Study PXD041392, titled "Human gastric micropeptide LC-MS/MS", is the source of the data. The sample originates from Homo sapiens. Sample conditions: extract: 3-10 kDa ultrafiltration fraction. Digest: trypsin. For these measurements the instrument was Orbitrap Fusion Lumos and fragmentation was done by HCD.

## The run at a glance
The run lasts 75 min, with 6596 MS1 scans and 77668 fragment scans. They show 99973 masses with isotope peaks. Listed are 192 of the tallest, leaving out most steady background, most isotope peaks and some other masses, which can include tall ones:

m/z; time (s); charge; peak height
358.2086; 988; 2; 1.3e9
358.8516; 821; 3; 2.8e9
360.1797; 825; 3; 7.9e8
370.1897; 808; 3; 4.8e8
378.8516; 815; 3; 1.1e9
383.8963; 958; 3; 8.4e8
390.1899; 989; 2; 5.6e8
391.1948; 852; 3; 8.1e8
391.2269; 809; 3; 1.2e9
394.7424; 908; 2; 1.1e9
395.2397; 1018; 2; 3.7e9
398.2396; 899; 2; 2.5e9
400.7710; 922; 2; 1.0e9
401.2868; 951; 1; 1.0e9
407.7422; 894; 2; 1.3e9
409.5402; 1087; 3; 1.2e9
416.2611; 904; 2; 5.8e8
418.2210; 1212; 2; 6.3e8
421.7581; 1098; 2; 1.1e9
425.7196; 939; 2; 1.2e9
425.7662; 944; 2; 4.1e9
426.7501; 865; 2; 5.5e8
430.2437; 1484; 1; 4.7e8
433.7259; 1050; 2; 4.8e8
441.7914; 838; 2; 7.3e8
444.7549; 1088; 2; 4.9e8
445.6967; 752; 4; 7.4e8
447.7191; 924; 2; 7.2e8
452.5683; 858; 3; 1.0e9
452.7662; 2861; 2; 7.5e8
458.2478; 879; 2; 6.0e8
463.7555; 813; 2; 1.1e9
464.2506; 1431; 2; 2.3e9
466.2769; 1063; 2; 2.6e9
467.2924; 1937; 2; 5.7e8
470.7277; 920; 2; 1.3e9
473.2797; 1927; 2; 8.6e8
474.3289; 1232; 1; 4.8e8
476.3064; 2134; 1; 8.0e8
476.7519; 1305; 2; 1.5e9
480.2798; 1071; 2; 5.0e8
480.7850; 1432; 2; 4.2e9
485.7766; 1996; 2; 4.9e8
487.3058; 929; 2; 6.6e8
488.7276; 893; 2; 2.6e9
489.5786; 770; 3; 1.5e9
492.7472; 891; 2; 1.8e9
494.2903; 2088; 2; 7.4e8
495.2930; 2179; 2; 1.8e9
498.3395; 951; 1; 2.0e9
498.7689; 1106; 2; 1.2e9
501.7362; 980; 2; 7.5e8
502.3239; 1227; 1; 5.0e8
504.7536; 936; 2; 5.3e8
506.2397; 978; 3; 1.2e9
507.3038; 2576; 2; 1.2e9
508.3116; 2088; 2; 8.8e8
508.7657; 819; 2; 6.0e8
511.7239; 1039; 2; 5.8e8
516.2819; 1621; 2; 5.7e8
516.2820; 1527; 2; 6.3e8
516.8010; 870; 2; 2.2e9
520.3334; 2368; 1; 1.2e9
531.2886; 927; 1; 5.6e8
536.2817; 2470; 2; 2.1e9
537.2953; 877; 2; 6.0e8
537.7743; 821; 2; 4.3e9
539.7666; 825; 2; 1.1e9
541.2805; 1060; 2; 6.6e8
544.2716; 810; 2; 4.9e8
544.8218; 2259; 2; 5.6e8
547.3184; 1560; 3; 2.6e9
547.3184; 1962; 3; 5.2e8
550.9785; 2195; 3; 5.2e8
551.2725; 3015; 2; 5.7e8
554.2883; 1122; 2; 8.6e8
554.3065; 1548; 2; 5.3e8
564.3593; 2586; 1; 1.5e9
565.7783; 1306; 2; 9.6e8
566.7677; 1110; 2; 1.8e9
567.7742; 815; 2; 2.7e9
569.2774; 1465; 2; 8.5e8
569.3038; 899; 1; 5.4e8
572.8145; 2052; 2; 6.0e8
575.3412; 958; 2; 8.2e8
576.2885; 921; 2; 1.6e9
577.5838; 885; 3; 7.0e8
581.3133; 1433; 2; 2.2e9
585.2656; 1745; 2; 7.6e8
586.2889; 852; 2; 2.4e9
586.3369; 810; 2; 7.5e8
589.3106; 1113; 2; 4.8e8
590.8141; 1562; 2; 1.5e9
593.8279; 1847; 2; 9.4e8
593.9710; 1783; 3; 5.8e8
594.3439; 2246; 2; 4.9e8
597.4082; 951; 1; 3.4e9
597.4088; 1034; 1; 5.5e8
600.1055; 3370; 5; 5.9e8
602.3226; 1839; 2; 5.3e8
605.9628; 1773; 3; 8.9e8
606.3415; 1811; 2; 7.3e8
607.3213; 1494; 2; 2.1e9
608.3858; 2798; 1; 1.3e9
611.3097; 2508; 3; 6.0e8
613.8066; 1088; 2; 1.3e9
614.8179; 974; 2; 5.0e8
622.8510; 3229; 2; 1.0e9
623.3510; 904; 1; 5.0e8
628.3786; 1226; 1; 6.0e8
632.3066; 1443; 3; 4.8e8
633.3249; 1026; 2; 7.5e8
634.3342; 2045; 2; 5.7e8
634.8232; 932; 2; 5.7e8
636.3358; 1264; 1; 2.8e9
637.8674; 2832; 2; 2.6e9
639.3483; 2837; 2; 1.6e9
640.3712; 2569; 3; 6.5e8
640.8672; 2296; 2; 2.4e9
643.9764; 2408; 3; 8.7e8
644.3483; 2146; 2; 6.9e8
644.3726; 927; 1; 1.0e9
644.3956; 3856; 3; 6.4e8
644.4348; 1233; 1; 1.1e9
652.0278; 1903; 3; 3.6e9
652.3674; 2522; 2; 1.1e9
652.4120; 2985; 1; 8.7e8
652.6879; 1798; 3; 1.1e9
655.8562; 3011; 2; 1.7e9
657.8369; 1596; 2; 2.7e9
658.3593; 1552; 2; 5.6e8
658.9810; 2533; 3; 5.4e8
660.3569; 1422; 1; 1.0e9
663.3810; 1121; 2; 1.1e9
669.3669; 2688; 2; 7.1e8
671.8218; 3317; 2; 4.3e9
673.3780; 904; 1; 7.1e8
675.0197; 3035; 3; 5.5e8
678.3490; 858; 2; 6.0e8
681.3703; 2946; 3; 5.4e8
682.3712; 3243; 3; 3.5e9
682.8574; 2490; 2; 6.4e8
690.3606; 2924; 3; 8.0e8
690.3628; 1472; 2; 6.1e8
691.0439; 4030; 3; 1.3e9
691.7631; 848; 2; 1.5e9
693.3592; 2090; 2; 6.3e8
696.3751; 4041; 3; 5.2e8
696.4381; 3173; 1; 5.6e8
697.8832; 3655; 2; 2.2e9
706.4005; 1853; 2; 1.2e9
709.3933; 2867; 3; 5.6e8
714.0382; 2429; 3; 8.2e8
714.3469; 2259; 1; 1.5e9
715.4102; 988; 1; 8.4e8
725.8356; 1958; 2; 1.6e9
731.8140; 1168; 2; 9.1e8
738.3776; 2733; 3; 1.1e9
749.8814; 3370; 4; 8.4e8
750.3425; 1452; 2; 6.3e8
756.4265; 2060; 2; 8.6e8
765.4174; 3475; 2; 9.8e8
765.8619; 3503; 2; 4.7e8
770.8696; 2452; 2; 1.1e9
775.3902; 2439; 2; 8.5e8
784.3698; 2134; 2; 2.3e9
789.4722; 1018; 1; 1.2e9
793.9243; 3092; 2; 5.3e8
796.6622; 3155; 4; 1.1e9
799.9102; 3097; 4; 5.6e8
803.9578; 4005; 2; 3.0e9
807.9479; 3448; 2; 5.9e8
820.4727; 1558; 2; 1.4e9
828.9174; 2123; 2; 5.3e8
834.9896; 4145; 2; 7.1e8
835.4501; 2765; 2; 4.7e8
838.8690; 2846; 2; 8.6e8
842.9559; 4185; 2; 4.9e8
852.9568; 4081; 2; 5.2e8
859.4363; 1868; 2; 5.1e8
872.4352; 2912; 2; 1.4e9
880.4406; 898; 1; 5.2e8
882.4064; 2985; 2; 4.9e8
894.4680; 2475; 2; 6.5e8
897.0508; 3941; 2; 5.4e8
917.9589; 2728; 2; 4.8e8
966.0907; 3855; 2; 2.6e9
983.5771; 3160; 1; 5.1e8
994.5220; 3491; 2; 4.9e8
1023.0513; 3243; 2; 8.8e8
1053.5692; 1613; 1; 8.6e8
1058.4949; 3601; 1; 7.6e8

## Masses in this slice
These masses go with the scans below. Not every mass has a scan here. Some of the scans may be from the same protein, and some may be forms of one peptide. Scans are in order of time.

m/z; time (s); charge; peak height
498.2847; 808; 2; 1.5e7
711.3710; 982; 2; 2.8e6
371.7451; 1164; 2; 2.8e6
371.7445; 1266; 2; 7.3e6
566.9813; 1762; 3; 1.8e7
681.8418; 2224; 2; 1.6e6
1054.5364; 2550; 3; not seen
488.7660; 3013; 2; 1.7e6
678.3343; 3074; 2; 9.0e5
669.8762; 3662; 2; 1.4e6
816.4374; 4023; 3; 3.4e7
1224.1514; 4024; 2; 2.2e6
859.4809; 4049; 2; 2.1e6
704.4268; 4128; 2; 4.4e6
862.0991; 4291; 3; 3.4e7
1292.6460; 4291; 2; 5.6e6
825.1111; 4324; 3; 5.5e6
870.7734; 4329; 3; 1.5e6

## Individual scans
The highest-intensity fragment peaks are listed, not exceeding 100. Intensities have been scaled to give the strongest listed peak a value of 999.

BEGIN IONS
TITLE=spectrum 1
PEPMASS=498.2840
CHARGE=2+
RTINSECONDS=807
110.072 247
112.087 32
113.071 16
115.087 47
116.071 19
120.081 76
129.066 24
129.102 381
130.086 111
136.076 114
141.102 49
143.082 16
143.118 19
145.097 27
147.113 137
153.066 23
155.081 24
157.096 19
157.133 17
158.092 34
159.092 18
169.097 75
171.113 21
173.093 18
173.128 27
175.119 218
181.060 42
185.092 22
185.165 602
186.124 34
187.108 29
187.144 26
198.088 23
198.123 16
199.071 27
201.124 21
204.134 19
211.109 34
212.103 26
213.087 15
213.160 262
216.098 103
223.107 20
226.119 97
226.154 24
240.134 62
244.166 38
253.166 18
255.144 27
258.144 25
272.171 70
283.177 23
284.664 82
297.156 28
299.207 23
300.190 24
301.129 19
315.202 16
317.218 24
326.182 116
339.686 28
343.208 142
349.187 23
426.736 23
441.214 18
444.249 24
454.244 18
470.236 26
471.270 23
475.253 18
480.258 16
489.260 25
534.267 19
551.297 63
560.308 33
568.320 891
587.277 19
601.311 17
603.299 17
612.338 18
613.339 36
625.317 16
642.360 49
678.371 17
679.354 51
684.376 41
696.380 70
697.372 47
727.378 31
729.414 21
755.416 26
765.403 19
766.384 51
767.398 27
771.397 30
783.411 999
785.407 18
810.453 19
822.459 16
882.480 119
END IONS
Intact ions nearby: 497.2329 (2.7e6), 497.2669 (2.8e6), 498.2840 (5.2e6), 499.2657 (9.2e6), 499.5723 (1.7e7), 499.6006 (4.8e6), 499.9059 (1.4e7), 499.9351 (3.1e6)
Possible identities:
#1 IVSQPQPAR, probability 98%
Matched peaks:
* 112.087 = R-NH3 immonium
* 141.102 = int PA-CO
* 158.092 = y1-NH3+
* 169.097 = int PA
* 175.119 = y1+
* 185.165 = a2+
* 187.108 = int VS
* 198.088 = int SQ-H2O
* 198.123 = int QP-CO
* 213.160 = b2+
* 216.098 = int SQ
* 226.119 = int QP
* 284.664 = y5++
* 297.156 = int QPA
* 300.190 = b3+
* 326.182 = y3-NH3+
* 343.208 = y3+
* 454.244 = y4-NH3+
* 471.270 = y4+
* 551.297 = y5-NH3+
* 568.320 = y5+
* 679.354 = y6-NH3+
* 696.380 = y6+
* 765.403 = y7-H2O+
* 766.384 = y7-NH3+
* 783.411 = y7+
* 882.480 = y8+

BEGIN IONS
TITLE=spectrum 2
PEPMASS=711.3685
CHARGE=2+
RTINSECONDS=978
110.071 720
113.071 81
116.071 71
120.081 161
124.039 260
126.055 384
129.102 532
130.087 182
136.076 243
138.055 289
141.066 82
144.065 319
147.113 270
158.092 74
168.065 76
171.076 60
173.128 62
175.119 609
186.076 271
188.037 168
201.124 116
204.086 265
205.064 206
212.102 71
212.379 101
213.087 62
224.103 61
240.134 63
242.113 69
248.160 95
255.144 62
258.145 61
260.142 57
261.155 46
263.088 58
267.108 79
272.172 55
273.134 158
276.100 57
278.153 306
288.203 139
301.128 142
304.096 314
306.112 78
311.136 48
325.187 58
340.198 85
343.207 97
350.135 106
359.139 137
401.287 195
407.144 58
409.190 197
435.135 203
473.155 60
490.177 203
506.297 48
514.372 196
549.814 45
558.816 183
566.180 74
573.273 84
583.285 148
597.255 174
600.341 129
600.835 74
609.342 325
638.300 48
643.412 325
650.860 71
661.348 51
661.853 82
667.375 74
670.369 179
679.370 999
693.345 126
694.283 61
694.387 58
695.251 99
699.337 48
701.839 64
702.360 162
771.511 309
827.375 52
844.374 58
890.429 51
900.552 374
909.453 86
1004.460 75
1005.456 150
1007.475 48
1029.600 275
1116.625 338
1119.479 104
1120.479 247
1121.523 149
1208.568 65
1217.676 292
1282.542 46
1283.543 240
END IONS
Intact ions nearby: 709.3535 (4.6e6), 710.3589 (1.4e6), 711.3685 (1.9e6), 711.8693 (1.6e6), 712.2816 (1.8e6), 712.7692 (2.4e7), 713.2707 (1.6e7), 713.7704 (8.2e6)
Possible identities:
#1 GM(+15.99)TSEEKEILIR, probability 99%
Matched peaks:
* 141.066 = b2-CH4SO+
* 158.092 = y1-NH3+
* 175.119 = y1+
* 205.064 = b2+
* 242.113 = b3-CH4SO+
* 288.203 = y2+
* 306.112 = b3+
* 401.287 = y3+
* 506.297 = y8-H2O++
* 514.372 = y4+
* 549.814 = y9-H2O++
* 558.816 = y9++
* 600.341 = y10-H2O++
* 609.342 = y10++
* 643.412 = y5+
* 679.370 = precursor-CH4SO++
* 702.360 = precursor-H2O++
* 771.511 = y6+
* 844.374 = b8-CH4SO+
* 900.552 = y7+
* 1029.600 = y8+
* 1116.625 = y9+
* 1217.676 = y10+

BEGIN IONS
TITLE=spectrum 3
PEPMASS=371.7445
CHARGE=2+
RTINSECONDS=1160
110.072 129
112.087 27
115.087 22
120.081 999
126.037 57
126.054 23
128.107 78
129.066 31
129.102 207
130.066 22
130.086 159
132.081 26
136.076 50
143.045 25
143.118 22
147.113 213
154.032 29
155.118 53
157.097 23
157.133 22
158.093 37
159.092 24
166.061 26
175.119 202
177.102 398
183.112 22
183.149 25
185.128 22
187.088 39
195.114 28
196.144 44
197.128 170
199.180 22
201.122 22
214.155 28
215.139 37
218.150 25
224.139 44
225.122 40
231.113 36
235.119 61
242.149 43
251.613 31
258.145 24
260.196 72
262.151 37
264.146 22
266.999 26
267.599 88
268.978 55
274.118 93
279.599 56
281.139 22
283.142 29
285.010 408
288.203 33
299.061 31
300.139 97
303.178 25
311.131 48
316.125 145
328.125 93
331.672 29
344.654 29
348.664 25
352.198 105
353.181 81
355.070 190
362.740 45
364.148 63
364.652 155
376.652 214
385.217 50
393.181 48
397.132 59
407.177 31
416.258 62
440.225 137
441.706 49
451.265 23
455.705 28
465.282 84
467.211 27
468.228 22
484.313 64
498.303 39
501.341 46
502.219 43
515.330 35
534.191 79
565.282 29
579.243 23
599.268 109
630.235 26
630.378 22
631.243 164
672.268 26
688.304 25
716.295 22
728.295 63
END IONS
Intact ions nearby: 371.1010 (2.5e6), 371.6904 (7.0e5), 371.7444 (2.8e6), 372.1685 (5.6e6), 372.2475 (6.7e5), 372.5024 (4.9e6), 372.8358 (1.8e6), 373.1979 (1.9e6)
Possible identities: unidentified

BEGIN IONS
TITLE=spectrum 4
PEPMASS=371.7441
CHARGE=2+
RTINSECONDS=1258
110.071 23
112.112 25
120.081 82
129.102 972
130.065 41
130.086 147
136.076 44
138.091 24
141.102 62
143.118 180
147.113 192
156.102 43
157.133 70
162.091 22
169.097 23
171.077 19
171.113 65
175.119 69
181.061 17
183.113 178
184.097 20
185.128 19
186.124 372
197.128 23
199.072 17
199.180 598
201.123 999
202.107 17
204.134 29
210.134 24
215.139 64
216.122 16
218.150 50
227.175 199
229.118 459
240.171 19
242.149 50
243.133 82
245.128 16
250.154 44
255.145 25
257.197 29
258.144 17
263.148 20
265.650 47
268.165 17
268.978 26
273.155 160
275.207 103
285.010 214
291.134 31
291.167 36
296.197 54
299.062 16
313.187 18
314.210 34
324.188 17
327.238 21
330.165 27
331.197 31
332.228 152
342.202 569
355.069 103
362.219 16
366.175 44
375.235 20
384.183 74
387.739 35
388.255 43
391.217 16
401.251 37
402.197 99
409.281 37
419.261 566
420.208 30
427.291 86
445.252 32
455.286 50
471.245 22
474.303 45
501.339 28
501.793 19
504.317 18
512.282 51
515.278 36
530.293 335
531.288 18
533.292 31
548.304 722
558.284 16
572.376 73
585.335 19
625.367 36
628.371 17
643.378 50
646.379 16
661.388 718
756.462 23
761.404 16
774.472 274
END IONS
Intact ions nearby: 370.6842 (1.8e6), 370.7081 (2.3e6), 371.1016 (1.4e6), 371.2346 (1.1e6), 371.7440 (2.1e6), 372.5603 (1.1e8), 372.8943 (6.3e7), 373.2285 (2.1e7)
Possible identities:
#1 GLALGIAK, probability 60%
#2 other, probability 40%
Matched peaks:
* 129.102 = y1-H2O+
* 130.086 = y1-NH3+
* 143.118 = a2+
* 147.113 = y1+
* 171.113 = b2+
* 201.123 = y2-NH3+
* 218.150 = y2+
* 242.149 = b3+
* 314.210 = y3-NH3+
* 388.255 = y4+
* 501.339 = y5+
* 572.376 = y6+

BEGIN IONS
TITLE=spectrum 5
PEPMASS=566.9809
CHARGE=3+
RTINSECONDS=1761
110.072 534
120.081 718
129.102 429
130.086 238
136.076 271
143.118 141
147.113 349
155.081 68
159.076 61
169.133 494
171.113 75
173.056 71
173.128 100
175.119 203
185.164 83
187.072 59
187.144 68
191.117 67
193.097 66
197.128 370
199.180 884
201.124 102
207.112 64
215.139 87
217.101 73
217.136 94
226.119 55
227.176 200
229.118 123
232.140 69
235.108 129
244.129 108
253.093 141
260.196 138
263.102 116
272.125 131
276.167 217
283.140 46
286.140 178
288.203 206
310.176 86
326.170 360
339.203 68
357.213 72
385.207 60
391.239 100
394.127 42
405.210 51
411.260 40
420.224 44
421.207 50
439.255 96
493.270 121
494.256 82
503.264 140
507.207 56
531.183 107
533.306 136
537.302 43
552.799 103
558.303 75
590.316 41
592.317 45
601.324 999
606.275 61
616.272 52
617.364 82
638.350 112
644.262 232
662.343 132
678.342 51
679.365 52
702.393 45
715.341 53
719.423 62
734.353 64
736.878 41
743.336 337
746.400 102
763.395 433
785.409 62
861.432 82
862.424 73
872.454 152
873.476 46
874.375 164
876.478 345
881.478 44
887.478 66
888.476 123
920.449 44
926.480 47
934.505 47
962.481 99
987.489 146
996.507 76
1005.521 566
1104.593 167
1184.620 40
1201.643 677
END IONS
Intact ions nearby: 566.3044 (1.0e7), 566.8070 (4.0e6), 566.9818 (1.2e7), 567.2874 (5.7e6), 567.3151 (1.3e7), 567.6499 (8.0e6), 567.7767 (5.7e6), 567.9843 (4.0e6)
Possible identities:
#1 IIDGVPVEITEKETR, probability 99%
Matched peaks:
* 175.119 = y1+
* 199.180 = a2+
* 227.176 = b2+
* 272.125 = int DGV
* 276.167 = y2+
* 286.140 = int IDG
* 326.170 = int PVE
* 385.207 = int IDGV
* 405.210 = y3+
* 439.255 = int PVEI
* 494.256 = y8-H2O++
* 503.264 = y8++
* 533.306 = y4+
* 552.799 = y9++
* 592.317 = y10-H2O++
* 601.324 = y10++
* 662.343 = y5+
* 679.365 = y12++
* 736.878 = y13++
* 763.395 = y6+
* 876.478 = y7+
* 1005.521 = y8+
* 1104.593 = y9+
* 1184.620 = y10-NH3+
* 1201.643 = y10+
Further peaks fit a co-eluting peptide: HDDYLVMLK (2+, m/z 567.29): y1+ 147.113, b2+ 253.093, y2+ 260.196, y3+ 391.239, b4+ 531.183, b6+ 743.336, b7+ 874.375, y7+ 881.478, y8+ 996.507

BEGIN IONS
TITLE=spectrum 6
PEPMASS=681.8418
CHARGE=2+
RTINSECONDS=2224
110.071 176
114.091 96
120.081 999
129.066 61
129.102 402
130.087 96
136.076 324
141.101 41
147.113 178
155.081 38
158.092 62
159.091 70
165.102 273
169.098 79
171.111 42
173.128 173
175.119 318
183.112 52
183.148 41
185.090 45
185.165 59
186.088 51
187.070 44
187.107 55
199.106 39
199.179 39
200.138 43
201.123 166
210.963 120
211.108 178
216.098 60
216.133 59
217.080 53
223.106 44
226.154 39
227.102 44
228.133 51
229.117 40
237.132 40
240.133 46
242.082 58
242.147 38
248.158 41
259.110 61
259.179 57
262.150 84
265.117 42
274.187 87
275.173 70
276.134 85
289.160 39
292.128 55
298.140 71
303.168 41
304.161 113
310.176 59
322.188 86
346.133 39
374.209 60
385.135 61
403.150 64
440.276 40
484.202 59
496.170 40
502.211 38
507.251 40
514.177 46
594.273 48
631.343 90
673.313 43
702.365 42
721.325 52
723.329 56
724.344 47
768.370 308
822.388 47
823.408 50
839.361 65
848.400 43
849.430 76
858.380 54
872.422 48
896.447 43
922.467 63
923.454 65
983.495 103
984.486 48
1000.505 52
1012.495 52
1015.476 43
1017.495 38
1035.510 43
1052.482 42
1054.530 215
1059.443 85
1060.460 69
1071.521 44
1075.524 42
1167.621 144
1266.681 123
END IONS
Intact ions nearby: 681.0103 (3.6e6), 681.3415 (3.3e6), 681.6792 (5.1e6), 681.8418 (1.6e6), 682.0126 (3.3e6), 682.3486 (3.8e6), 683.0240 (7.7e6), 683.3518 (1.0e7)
Possible identities:
#1 (+26.02)-QREEYERAQK, probability 40%
#2 other, probability 60%
Matched peaks:
* 129.102 = y1-H2O+
* 130.087 = y1-NH3+
* 136.076 = Y immonium
* 147.113 = y1+
* 155.081 = b1+
* 275.173 = y2+
* 631.343 = y5+
* 923.454 = y7+
* 1017.495 = b7+
* 1052.482 = y8+

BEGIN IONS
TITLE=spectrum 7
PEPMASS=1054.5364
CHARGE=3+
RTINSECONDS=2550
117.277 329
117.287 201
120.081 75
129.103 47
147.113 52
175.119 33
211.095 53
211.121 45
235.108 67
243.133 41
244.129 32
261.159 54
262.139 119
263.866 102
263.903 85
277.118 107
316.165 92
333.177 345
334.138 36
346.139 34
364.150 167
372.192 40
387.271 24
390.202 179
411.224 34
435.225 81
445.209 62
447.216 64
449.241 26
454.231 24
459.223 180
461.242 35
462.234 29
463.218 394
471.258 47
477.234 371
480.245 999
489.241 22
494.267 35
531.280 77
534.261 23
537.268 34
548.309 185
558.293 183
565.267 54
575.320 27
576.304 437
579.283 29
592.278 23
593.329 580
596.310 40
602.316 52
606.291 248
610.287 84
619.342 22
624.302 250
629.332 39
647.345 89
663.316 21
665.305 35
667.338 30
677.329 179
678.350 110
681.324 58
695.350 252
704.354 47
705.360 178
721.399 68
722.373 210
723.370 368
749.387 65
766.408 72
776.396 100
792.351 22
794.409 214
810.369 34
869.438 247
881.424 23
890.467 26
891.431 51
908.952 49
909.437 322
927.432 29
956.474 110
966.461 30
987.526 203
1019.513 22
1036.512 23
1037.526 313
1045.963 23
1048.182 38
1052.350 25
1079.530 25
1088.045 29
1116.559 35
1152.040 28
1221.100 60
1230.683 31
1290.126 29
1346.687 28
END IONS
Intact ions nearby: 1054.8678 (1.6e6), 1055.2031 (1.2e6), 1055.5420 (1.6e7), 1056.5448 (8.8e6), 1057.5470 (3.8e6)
Possible identities:
#1 SLGNVIHPDVVVN(+0.98)GGQDQSKEPPYGADVLR, probability 85%
#2 other, probability 15%
Matched peaks:
* 175.119 = y1+
* 372.192 = b4+
* 387.271 = y3+
* 454.231 = b5-NH3+
* 471.258 = b5+
* 494.267 = y9++
* 721.399 = b7+
* 776.396 = y7-NH3+
* 794.409 = b16++
* 890.467 = y8+
* 908.952 = y17++
* 966.461 = y18++
* 987.526 = y9+
* 1079.530 = b21-NH3++
* 1088.045 = b21++
* 1116.559 = y10+
* 1221.100 = y23++
* 1230.683 = b12+

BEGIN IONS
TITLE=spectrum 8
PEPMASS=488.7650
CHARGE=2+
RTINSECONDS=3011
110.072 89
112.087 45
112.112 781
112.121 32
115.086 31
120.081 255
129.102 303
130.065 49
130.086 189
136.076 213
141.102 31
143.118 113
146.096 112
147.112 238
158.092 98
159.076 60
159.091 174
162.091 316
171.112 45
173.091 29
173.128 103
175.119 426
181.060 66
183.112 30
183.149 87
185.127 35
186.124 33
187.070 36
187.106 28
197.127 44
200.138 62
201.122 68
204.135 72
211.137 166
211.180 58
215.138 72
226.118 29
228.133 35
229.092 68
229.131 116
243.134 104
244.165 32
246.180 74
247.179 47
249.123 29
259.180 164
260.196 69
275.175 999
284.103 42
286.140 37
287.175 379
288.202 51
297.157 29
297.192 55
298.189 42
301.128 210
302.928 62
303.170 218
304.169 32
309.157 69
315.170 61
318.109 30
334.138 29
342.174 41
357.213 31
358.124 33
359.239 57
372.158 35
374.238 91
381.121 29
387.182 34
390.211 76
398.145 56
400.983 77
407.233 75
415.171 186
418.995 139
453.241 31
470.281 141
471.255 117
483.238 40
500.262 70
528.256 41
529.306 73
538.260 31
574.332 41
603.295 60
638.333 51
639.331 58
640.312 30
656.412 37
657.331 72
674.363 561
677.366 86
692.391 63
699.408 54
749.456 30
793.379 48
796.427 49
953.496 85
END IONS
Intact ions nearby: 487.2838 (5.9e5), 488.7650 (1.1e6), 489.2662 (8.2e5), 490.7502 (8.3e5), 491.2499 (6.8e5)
Possible identities:
#1 (+26.02)-YLWNNIK, probability 80%
#2 other, probability 20%
Matched peaks:
* 129.102 = y1-H2O+
* 130.086 = y1-NH3+
* 136.076 = Y immonium
* 147.112 = y1+
* 159.091 = W immonium
* 162.091 = a1+
* 260.196 = y2+
* 275.175 = a2+
* 303.170 = b2+
* 342.174 = int NNI
* 357.213 = y3-NH3+
* 374.238 = y3+
* 415.171 = int WNN
* 471.255 = y4-NH3+
* 528.256 = int LWNN
* 603.295 = b4+
* 657.331 = y5-NH3+
* 674.363 = y5+

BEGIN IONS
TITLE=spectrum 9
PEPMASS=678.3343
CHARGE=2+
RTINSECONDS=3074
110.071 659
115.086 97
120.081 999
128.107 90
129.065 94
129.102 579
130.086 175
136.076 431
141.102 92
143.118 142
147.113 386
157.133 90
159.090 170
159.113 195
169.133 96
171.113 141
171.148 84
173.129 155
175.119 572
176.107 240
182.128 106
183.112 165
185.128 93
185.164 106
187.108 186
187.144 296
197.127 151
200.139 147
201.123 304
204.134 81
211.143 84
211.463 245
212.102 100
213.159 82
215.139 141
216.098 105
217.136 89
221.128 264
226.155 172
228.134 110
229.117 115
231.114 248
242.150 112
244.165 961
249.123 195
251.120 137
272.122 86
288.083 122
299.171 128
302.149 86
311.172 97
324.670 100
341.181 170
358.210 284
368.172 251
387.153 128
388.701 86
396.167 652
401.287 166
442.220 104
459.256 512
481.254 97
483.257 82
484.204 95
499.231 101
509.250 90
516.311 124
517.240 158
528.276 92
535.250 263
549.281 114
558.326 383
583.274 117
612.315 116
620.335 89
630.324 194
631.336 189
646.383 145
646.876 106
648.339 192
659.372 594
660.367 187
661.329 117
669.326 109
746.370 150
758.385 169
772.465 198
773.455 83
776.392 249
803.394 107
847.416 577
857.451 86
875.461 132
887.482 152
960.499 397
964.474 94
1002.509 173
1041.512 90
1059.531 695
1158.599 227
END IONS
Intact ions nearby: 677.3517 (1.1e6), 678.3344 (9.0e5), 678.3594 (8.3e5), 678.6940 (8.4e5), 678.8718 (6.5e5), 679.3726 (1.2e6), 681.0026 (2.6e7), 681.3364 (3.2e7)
Possible identities:
#1 (-17.03)-QFHLTDDDLLR, probability 99%
Matched peaks:
* 110.071 = H immonium
* 120.081 = F immonium
* 175.119 = y1+
* 231.114 = a2+
* 368.172 = a3+
* 396.167 = b3+
* 401.287 = y3+
* 481.254 = a4+
* 509.250 = b4+
* 516.311 = y4+
* 549.281 = y9++
* 631.336 = y5+
* 669.326 = precursor-H2O++
* 746.370 = y6+
* 847.416 = y7+
* 960.499 = y8+

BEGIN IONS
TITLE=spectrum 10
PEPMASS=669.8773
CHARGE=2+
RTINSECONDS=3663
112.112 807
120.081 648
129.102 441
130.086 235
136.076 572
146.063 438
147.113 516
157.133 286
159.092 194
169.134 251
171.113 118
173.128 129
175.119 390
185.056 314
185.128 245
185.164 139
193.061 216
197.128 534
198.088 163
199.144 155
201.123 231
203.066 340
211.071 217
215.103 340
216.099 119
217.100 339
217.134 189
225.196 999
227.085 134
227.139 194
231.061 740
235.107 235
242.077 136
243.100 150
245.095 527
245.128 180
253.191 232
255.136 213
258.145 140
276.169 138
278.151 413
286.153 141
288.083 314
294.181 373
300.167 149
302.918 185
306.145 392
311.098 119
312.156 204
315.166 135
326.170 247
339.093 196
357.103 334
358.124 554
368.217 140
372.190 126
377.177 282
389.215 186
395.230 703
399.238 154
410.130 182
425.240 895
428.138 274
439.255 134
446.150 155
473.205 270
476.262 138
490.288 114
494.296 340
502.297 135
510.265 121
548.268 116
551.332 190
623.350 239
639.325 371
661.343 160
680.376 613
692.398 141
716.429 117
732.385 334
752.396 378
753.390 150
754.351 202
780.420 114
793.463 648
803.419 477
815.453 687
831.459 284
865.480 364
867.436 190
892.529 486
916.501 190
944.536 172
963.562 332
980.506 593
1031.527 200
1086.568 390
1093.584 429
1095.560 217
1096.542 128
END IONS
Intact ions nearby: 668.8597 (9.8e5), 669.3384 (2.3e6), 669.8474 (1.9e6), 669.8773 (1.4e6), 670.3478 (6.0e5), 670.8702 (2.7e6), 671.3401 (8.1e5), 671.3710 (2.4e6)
Possible identities:
#1 (+26.02)-IIDGVPVEITEK, probability 85%
#2 other, probability 15%
Matched peaks:
* 112.112 = a1+
* 129.102 = y1-H2O+
* 130.086 = y1-NH3+
* 147.113 = y1+
* 225.196 = a2+
* 253.191 = b2+
* 258.145 = y2-H2O+
* 368.217 = b3+
* 425.240 = b4+
* 490.288 = y4+
* 815.453 = y7+
* 831.459 = b8-H2O+
* 944.536 = b9-H2O+
* 1086.568 = y10+

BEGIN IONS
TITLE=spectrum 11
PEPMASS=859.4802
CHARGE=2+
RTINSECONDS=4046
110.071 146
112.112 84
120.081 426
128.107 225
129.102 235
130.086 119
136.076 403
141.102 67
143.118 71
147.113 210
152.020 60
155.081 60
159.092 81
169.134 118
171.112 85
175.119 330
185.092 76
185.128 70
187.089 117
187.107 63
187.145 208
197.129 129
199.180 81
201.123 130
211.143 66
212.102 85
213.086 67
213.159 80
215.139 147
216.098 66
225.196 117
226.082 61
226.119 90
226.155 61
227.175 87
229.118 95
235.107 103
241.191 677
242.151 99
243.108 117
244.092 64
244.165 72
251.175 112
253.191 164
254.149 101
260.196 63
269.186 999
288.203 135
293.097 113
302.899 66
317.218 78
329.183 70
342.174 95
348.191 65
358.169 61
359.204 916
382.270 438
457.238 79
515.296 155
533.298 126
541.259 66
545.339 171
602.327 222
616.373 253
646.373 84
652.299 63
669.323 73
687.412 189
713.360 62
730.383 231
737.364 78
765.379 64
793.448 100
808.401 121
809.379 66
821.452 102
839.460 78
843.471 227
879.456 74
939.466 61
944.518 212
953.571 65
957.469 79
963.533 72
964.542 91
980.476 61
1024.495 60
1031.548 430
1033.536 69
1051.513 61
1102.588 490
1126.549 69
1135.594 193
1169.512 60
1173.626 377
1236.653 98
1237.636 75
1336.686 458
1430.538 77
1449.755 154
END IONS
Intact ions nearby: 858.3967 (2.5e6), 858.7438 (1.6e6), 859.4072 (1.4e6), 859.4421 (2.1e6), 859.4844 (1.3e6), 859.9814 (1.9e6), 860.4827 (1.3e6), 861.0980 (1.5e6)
Possible identities:
#1 (+42.01)-LLIYAASTLQSGVPSR, probability 85%
#2 other, probability 15%
Matched peaks:
* 128.107 = a1+
* 136.076 = Y immonium
* 169.134 = int VP-CO
* 175.119 = y1+
* 185.092 = int PS
* 187.145 = int TL-CO
* 197.129 = int VP
* 199.180 = int LI-CO
* 215.139 = int TL
* 216.098 = int QS
* 227.175 = int LI
* 235.107 = int YA
* 241.191 = a2+
* 242.151 = int LQ
* 251.175 = b2-H2O+
* 254.149 = int GVP
* 269.186 = b2+
* 329.183 = int LQS
* 342.174 = y3-NH3+
* 348.191 = int IYA
* 359.204 = y3+
* 382.270 = b3+
* 515.296 = y5+
* 545.339 = b4+
* 602.327 = y6+
* 616.373 = b5+
* 687.412 = b6+
* 713.360 = y7-NH3+
* 730.383 = y7+
* 843.471 = y8+
* 944.518 = y9+
* 1031.548 = y10+
* 1102.588 = y11+
* 1173.626 = y12+
* 1336.686 = y13+
* 1449.755 = y14+

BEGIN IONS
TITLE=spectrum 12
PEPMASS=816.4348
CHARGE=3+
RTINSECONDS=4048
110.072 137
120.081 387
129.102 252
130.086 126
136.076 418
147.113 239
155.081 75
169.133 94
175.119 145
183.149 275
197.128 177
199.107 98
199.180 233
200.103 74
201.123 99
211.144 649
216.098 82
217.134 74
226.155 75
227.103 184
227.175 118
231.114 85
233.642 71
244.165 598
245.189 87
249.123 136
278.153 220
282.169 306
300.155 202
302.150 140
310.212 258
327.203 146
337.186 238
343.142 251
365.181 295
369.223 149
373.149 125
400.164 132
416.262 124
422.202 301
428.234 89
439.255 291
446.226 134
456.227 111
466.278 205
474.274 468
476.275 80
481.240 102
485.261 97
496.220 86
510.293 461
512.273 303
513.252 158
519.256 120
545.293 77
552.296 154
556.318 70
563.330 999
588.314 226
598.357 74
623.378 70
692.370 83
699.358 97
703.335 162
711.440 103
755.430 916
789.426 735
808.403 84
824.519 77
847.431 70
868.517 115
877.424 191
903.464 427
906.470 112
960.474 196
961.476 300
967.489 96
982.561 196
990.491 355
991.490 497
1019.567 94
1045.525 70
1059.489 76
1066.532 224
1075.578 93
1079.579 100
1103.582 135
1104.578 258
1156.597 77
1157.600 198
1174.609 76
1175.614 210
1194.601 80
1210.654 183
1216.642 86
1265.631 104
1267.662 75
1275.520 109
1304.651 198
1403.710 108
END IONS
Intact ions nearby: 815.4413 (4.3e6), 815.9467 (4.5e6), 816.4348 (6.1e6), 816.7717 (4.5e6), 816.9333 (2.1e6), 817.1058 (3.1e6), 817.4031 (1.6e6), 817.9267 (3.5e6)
Possible identities:
#1 ILGGVISAISEAAAQYNPEPPPPR, probability 99%
Matched peaks:
* 136.076 = Y immonium
* 175.119 = y1+
* 199.180 = a2+
* 227.175 = b2+
* 233.642 = y4++
* 282.169 = y5++
* 327.203 = int LGGV
* 369.223 = y3+
* 466.278 = y4+
* 563.330 = y5+
* 692.370 = y6+
* 711.440 = b8+
* 789.426 = y7+
* 824.519 = b9+
* 903.464 = y8+
* 1045.525 = y20-NH3++
* 1066.532 = y9+
* 1194.601 = y10+
* 1265.631 = y11+

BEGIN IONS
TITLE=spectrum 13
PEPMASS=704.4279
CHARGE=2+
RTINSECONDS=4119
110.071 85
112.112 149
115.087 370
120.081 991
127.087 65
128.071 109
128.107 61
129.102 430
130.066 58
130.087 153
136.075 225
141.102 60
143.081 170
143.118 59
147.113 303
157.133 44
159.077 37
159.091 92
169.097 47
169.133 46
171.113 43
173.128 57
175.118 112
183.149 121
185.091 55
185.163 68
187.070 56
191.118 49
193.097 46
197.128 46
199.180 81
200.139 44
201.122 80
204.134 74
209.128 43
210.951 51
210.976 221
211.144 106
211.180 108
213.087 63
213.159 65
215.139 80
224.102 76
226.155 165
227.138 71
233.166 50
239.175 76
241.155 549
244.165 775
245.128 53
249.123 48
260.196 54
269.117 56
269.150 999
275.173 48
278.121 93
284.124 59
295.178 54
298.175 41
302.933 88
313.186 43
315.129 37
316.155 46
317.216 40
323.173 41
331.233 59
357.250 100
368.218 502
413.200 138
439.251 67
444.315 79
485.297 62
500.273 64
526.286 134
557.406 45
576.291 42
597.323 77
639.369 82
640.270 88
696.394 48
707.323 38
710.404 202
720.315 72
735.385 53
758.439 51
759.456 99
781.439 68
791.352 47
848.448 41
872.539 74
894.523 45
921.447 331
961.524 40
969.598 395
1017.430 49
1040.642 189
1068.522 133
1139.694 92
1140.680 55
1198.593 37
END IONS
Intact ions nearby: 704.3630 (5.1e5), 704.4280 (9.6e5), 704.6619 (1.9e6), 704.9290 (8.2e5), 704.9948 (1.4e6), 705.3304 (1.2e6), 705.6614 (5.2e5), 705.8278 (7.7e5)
Possible identities:
#1 (+26.02)-LEVAPISDIIAIK, probability 85%
#2 other, probability 15%
Matched peaks:
* 112.112 = a1+
* 129.102 = y1-H2O+
* 130.087 = y1-NH3+
* 147.113 = y1+
* 241.155 = a2+
* 260.196 = y2+
* 269.150 = b2+
* 298.175 = int PIS
* 331.233 = y3+
* 368.218 = b3+
* 413.200 = int PISD
* 439.251 = b4+
* 444.315 = y4+
* 485.297 = y9++
* 526.286 = int PISDI
* 557.406 = y5+
* 639.369 = int PISDII
* 759.456 = y7+
* 872.539 = y8+
* 969.598 = y9+
* 1040.642 = y10+
* 1139.694 = y11+

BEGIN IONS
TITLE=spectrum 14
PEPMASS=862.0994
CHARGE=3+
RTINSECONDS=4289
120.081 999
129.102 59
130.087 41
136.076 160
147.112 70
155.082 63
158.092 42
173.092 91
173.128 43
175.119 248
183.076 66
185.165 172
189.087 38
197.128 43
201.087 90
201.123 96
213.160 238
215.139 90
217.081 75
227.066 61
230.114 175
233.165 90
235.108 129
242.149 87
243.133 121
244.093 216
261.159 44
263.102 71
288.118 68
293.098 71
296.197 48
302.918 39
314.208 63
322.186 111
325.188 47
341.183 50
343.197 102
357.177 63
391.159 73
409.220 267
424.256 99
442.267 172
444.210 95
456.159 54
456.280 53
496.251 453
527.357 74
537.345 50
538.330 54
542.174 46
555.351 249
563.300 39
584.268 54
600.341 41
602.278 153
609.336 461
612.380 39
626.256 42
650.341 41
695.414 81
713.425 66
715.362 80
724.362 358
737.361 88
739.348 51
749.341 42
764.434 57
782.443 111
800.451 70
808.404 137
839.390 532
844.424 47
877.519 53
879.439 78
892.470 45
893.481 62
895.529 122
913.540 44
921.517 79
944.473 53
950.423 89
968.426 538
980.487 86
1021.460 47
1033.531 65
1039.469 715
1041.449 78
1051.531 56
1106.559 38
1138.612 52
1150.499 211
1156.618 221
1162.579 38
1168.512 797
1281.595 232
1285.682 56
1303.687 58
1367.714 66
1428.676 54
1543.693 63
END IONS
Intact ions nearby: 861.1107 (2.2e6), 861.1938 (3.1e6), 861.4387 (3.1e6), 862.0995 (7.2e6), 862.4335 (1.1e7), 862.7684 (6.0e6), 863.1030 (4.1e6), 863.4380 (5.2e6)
Possible identities:
#1 VLTQIGTSIQDFIEAEDDLSSFR, probability 99%
Matched peaks:
* 120.081 = F immonium
* 158.092 = y1-NH3+
* 173.092 = int EA-CO
* 173.128 = int SI-CO
* 175.119 = y1+
* 183.076 = int EA-H2O
* 185.165 = a2+
* 189.087 = int TS
* 197.128 = int LT-H2O
* 201.087 = int EA
* 201.123 = int SI
* 213.160 = b2+
* 215.139 = int LT
* 230.114 = int TQ
* 233.165 = int FI-CO
* 235.108 = int SF
* 242.149 = int QI
* 243.133 = int IE
* 244.093 = int QD
* 261.159 = int FI
* 263.102 = int DF
* 296.197 = b3-H2O+
* 314.208 = b3+
* 322.186 = y2+
* 325.188 = int LTQ-H2O
* 343.197 = int LTQ
* 357.177 = int IQD
* 391.159 = int QDF
* 409.220 = y3+
* 424.256 = b4-H2O+
* 442.267 = b4+
* 444.210 = int SIQD
* 456.280 = int LTQI
* 496.251 = y4+
* 527.357 = a5+
* 537.345 = b5-H2O+
* 555.351 = b5+
* 609.336 = y5+
* 695.414 = b7-H2O+
* 713.425 = b7+
* 724.362 = y6+
* 782.443 = b8-H2O+
* 800.451 = b8+
* 839.390 = y7+
* 895.529 = b9-H2O+
* 913.540 = b9+
* 950.423 = y8-H2O+
* 968.426 = y8+
* 1021.460 = y9-H2O+
* 1039.469 = y9+
* 1138.612 = b11-H2O+
* 1150.499 = y10-H2O+
* 1156.618 = b11+
* 1168.512 = y10+
* 1281.595 = y11+
* 1285.682 = b12-H2O+
* 1303.687 = b12+
* 1428.676 = y12+
* 1543.693 = y13+

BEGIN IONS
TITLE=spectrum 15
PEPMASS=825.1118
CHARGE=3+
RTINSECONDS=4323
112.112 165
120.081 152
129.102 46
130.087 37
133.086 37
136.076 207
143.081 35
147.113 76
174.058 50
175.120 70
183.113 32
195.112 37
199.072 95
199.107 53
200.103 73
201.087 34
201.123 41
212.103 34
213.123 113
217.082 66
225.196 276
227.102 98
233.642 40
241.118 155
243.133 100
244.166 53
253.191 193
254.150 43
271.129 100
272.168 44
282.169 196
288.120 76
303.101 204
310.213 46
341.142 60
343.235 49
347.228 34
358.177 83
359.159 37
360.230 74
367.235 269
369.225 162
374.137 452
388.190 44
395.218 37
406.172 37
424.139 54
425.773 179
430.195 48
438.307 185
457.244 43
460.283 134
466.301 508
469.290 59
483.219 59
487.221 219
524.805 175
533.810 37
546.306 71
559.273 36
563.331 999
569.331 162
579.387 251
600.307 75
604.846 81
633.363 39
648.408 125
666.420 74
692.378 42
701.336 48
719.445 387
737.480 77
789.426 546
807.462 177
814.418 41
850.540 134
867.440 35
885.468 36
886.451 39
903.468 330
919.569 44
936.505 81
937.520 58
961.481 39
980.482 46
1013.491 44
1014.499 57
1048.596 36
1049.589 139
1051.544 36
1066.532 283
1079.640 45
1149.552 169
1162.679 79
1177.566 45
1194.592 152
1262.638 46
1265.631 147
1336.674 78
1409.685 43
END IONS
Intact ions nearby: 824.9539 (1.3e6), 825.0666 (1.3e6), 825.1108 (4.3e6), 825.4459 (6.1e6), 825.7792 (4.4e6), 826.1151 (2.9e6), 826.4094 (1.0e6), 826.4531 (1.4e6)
Compared with scan 12, the neutral mass is about 26.03 Da heavier. Shared peaks include scan 12's y5+, y5++, y6+, y7+, y8+, y9+, y10+ and y11+. Shifted by that mass: that scan's b9+ to 850.540.
Possible identities:
#1 (+26.02)-ILGGVISAISEAAAQYNPEPPPPR, probability 85%
#2 other, probability 15%
Matched peaks:
* 112.112 = a1+
* 136.076 = Y immonium
* 143.081 = int AA
* 175.120 = y1+
* 183.113 = int IS-H2O
* 195.112 = int PP
* 199.072 = int SE-H2O
* 199.107 = int PE-CO
* 200.103 = int AQ
* 201.087 = int EA
* 201.123 = int IS
* 212.103 = int NP
* 217.082 = int SE
* 225.196 = a2+
* 227.102 = int PE
* 233.642 = y4++
* 253.191 = b2+
* 282.169 = y5++
* 288.120 = int SEA
* 310.213 = b3+
* 359.159 = int SEAA
* 367.235 = b4+
* 369.225 = y3+
* 395.218 = y7++
* 406.172 = int QYN
* 438.307 = a5+
* 466.301 = b5+
* 546.306 = y5-NH3+
* 563.331 = y5+
* 579.387 = b6+
* 648.408 = b7-H2O+
* 666.420 = b7+
* 692.378 = y6+
* 719.445 = b8-H2O+
* 789.426 = y7+
* 850.540 = b9+
* 885.468 = y8-H2O+
* 886.451 = y8-NH3+
* 903.468 = y8+
* 919.569 = b10-H2O+
* 1048.596 = b11-H2O+
* 1066.532 = y9+
* 1177.566 = y10-NH3+
* 1194.592 = y10+
* 1265.631 = y11+
* 1336.674 = y12+

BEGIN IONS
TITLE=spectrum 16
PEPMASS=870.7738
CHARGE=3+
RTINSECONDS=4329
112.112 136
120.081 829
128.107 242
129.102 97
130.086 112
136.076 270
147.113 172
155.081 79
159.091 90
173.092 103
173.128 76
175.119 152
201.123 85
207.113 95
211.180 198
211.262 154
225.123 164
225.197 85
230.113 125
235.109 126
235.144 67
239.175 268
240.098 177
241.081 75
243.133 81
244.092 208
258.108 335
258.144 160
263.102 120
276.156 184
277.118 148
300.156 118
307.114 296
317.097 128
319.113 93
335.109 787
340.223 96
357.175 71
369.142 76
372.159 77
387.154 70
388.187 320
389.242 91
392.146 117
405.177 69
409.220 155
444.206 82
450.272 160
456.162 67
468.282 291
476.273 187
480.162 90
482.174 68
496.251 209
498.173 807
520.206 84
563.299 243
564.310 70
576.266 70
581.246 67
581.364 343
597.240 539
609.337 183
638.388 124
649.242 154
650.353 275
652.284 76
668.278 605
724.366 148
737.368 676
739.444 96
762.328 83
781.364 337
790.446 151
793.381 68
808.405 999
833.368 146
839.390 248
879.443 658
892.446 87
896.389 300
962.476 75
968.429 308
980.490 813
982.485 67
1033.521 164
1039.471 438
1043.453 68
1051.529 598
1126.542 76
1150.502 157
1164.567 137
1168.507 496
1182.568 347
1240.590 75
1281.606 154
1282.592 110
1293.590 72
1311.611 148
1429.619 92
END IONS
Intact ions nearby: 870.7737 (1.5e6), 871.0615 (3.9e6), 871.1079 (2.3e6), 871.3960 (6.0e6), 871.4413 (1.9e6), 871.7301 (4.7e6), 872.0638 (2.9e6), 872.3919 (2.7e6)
Compared with scan 14, this peptide measures about 26.02 Da heavier. Shared peaks include scan 14's y4+, y5+, y6+, y7+, y8+, y9+, y10+ and y11+. Shifted by that mass: scan 14's b3+ to 340.223, b4+ to 468.282, b5+ to 581.364, b7+ to 739.444.
Possible identities:
#1 (+26.02)-VLTQIGTSIQDFIEAEDDLSSFR, probability 90%
Matched peaks:
* 120.081 = F immonium
* 175.119 = y1+
* 211.180 = a2+
* 239.175 = b2+
* 340.223 = b3+
* 357.175 = int IQD
* 409.220 = y3+
* 444.206 = int SIQD
* 450.272 = b4-H2O+
* 468.282 = b4+
* 496.251 = y4+
* 581.364 = b5+
* 609.337 = y5+
* 638.388 = b6+
* 724.366 = y6+
* 739.444 = b7+
* 839.390 = y7+
* 968.429 = y8+
* 1039.471 = y9+
* 1150.502 = y10-H2O+
* 1168.507 = y10+
* 1281.606 = y11+

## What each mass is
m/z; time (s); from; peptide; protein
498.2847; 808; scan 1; IVSQPQPAR; CCAR1
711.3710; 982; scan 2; GM(+15.99)TSEEKEILIR; POSTN
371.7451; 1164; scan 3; unknown; -
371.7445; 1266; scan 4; GLALGIAK (uncertain); -
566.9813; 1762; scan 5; IIDGVPVEITEKETR; POSTN
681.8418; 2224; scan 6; (+26.02)-QREEYERAQK (only a guess); TPR, if the peptide is right
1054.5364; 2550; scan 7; SLGNVIHPDVVVN(+0.98)GGQDQSKEPPYGADVLR; IARS2
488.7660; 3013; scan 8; (+26.02)-YLWNNIK (uncertain); CAPNS1 (or a close relative), if the peptide is right
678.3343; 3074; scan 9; (-17.03)-QFHLTDDDLLR; GBE1
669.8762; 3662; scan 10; (+26.02)-IIDGVPVEITEK; POSTN
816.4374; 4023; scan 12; ILGGVISAISEAAAQYNPEPPPPR; CAPNS1
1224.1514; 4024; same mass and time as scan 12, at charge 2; ILGGVISAISEAAAQYNPEPPPPR; CAPNS1
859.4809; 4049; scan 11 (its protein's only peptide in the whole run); (+42.01)-LLIYAASTLQSGVPSR; IGKV1-27 (or a close relative) (rests on one peptide)
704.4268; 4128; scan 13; (+26.02)-LEVAPISDIIAIK; ETFA
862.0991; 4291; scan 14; VLTQIGTSIQDFIEAEDDLSSFR; POSTN
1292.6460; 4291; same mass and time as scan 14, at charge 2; VLTQIGTSIQDFIEAEDDLSSFR; POSTN
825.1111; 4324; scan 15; (+26.02)-ILGGVISAISEAAAQYNPEPPPPR; CAPNS1
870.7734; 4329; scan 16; (+26.02)-VLTQIGTSIQDFIEAEDDLSSFR; POSTN

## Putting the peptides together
- Scans 2, 5, 10, 14 and 16: 4 peptides of Periostin (POSTN, Q15063). These scans cover residues 229-251, 543-554 and 736-750 of its 836 residues.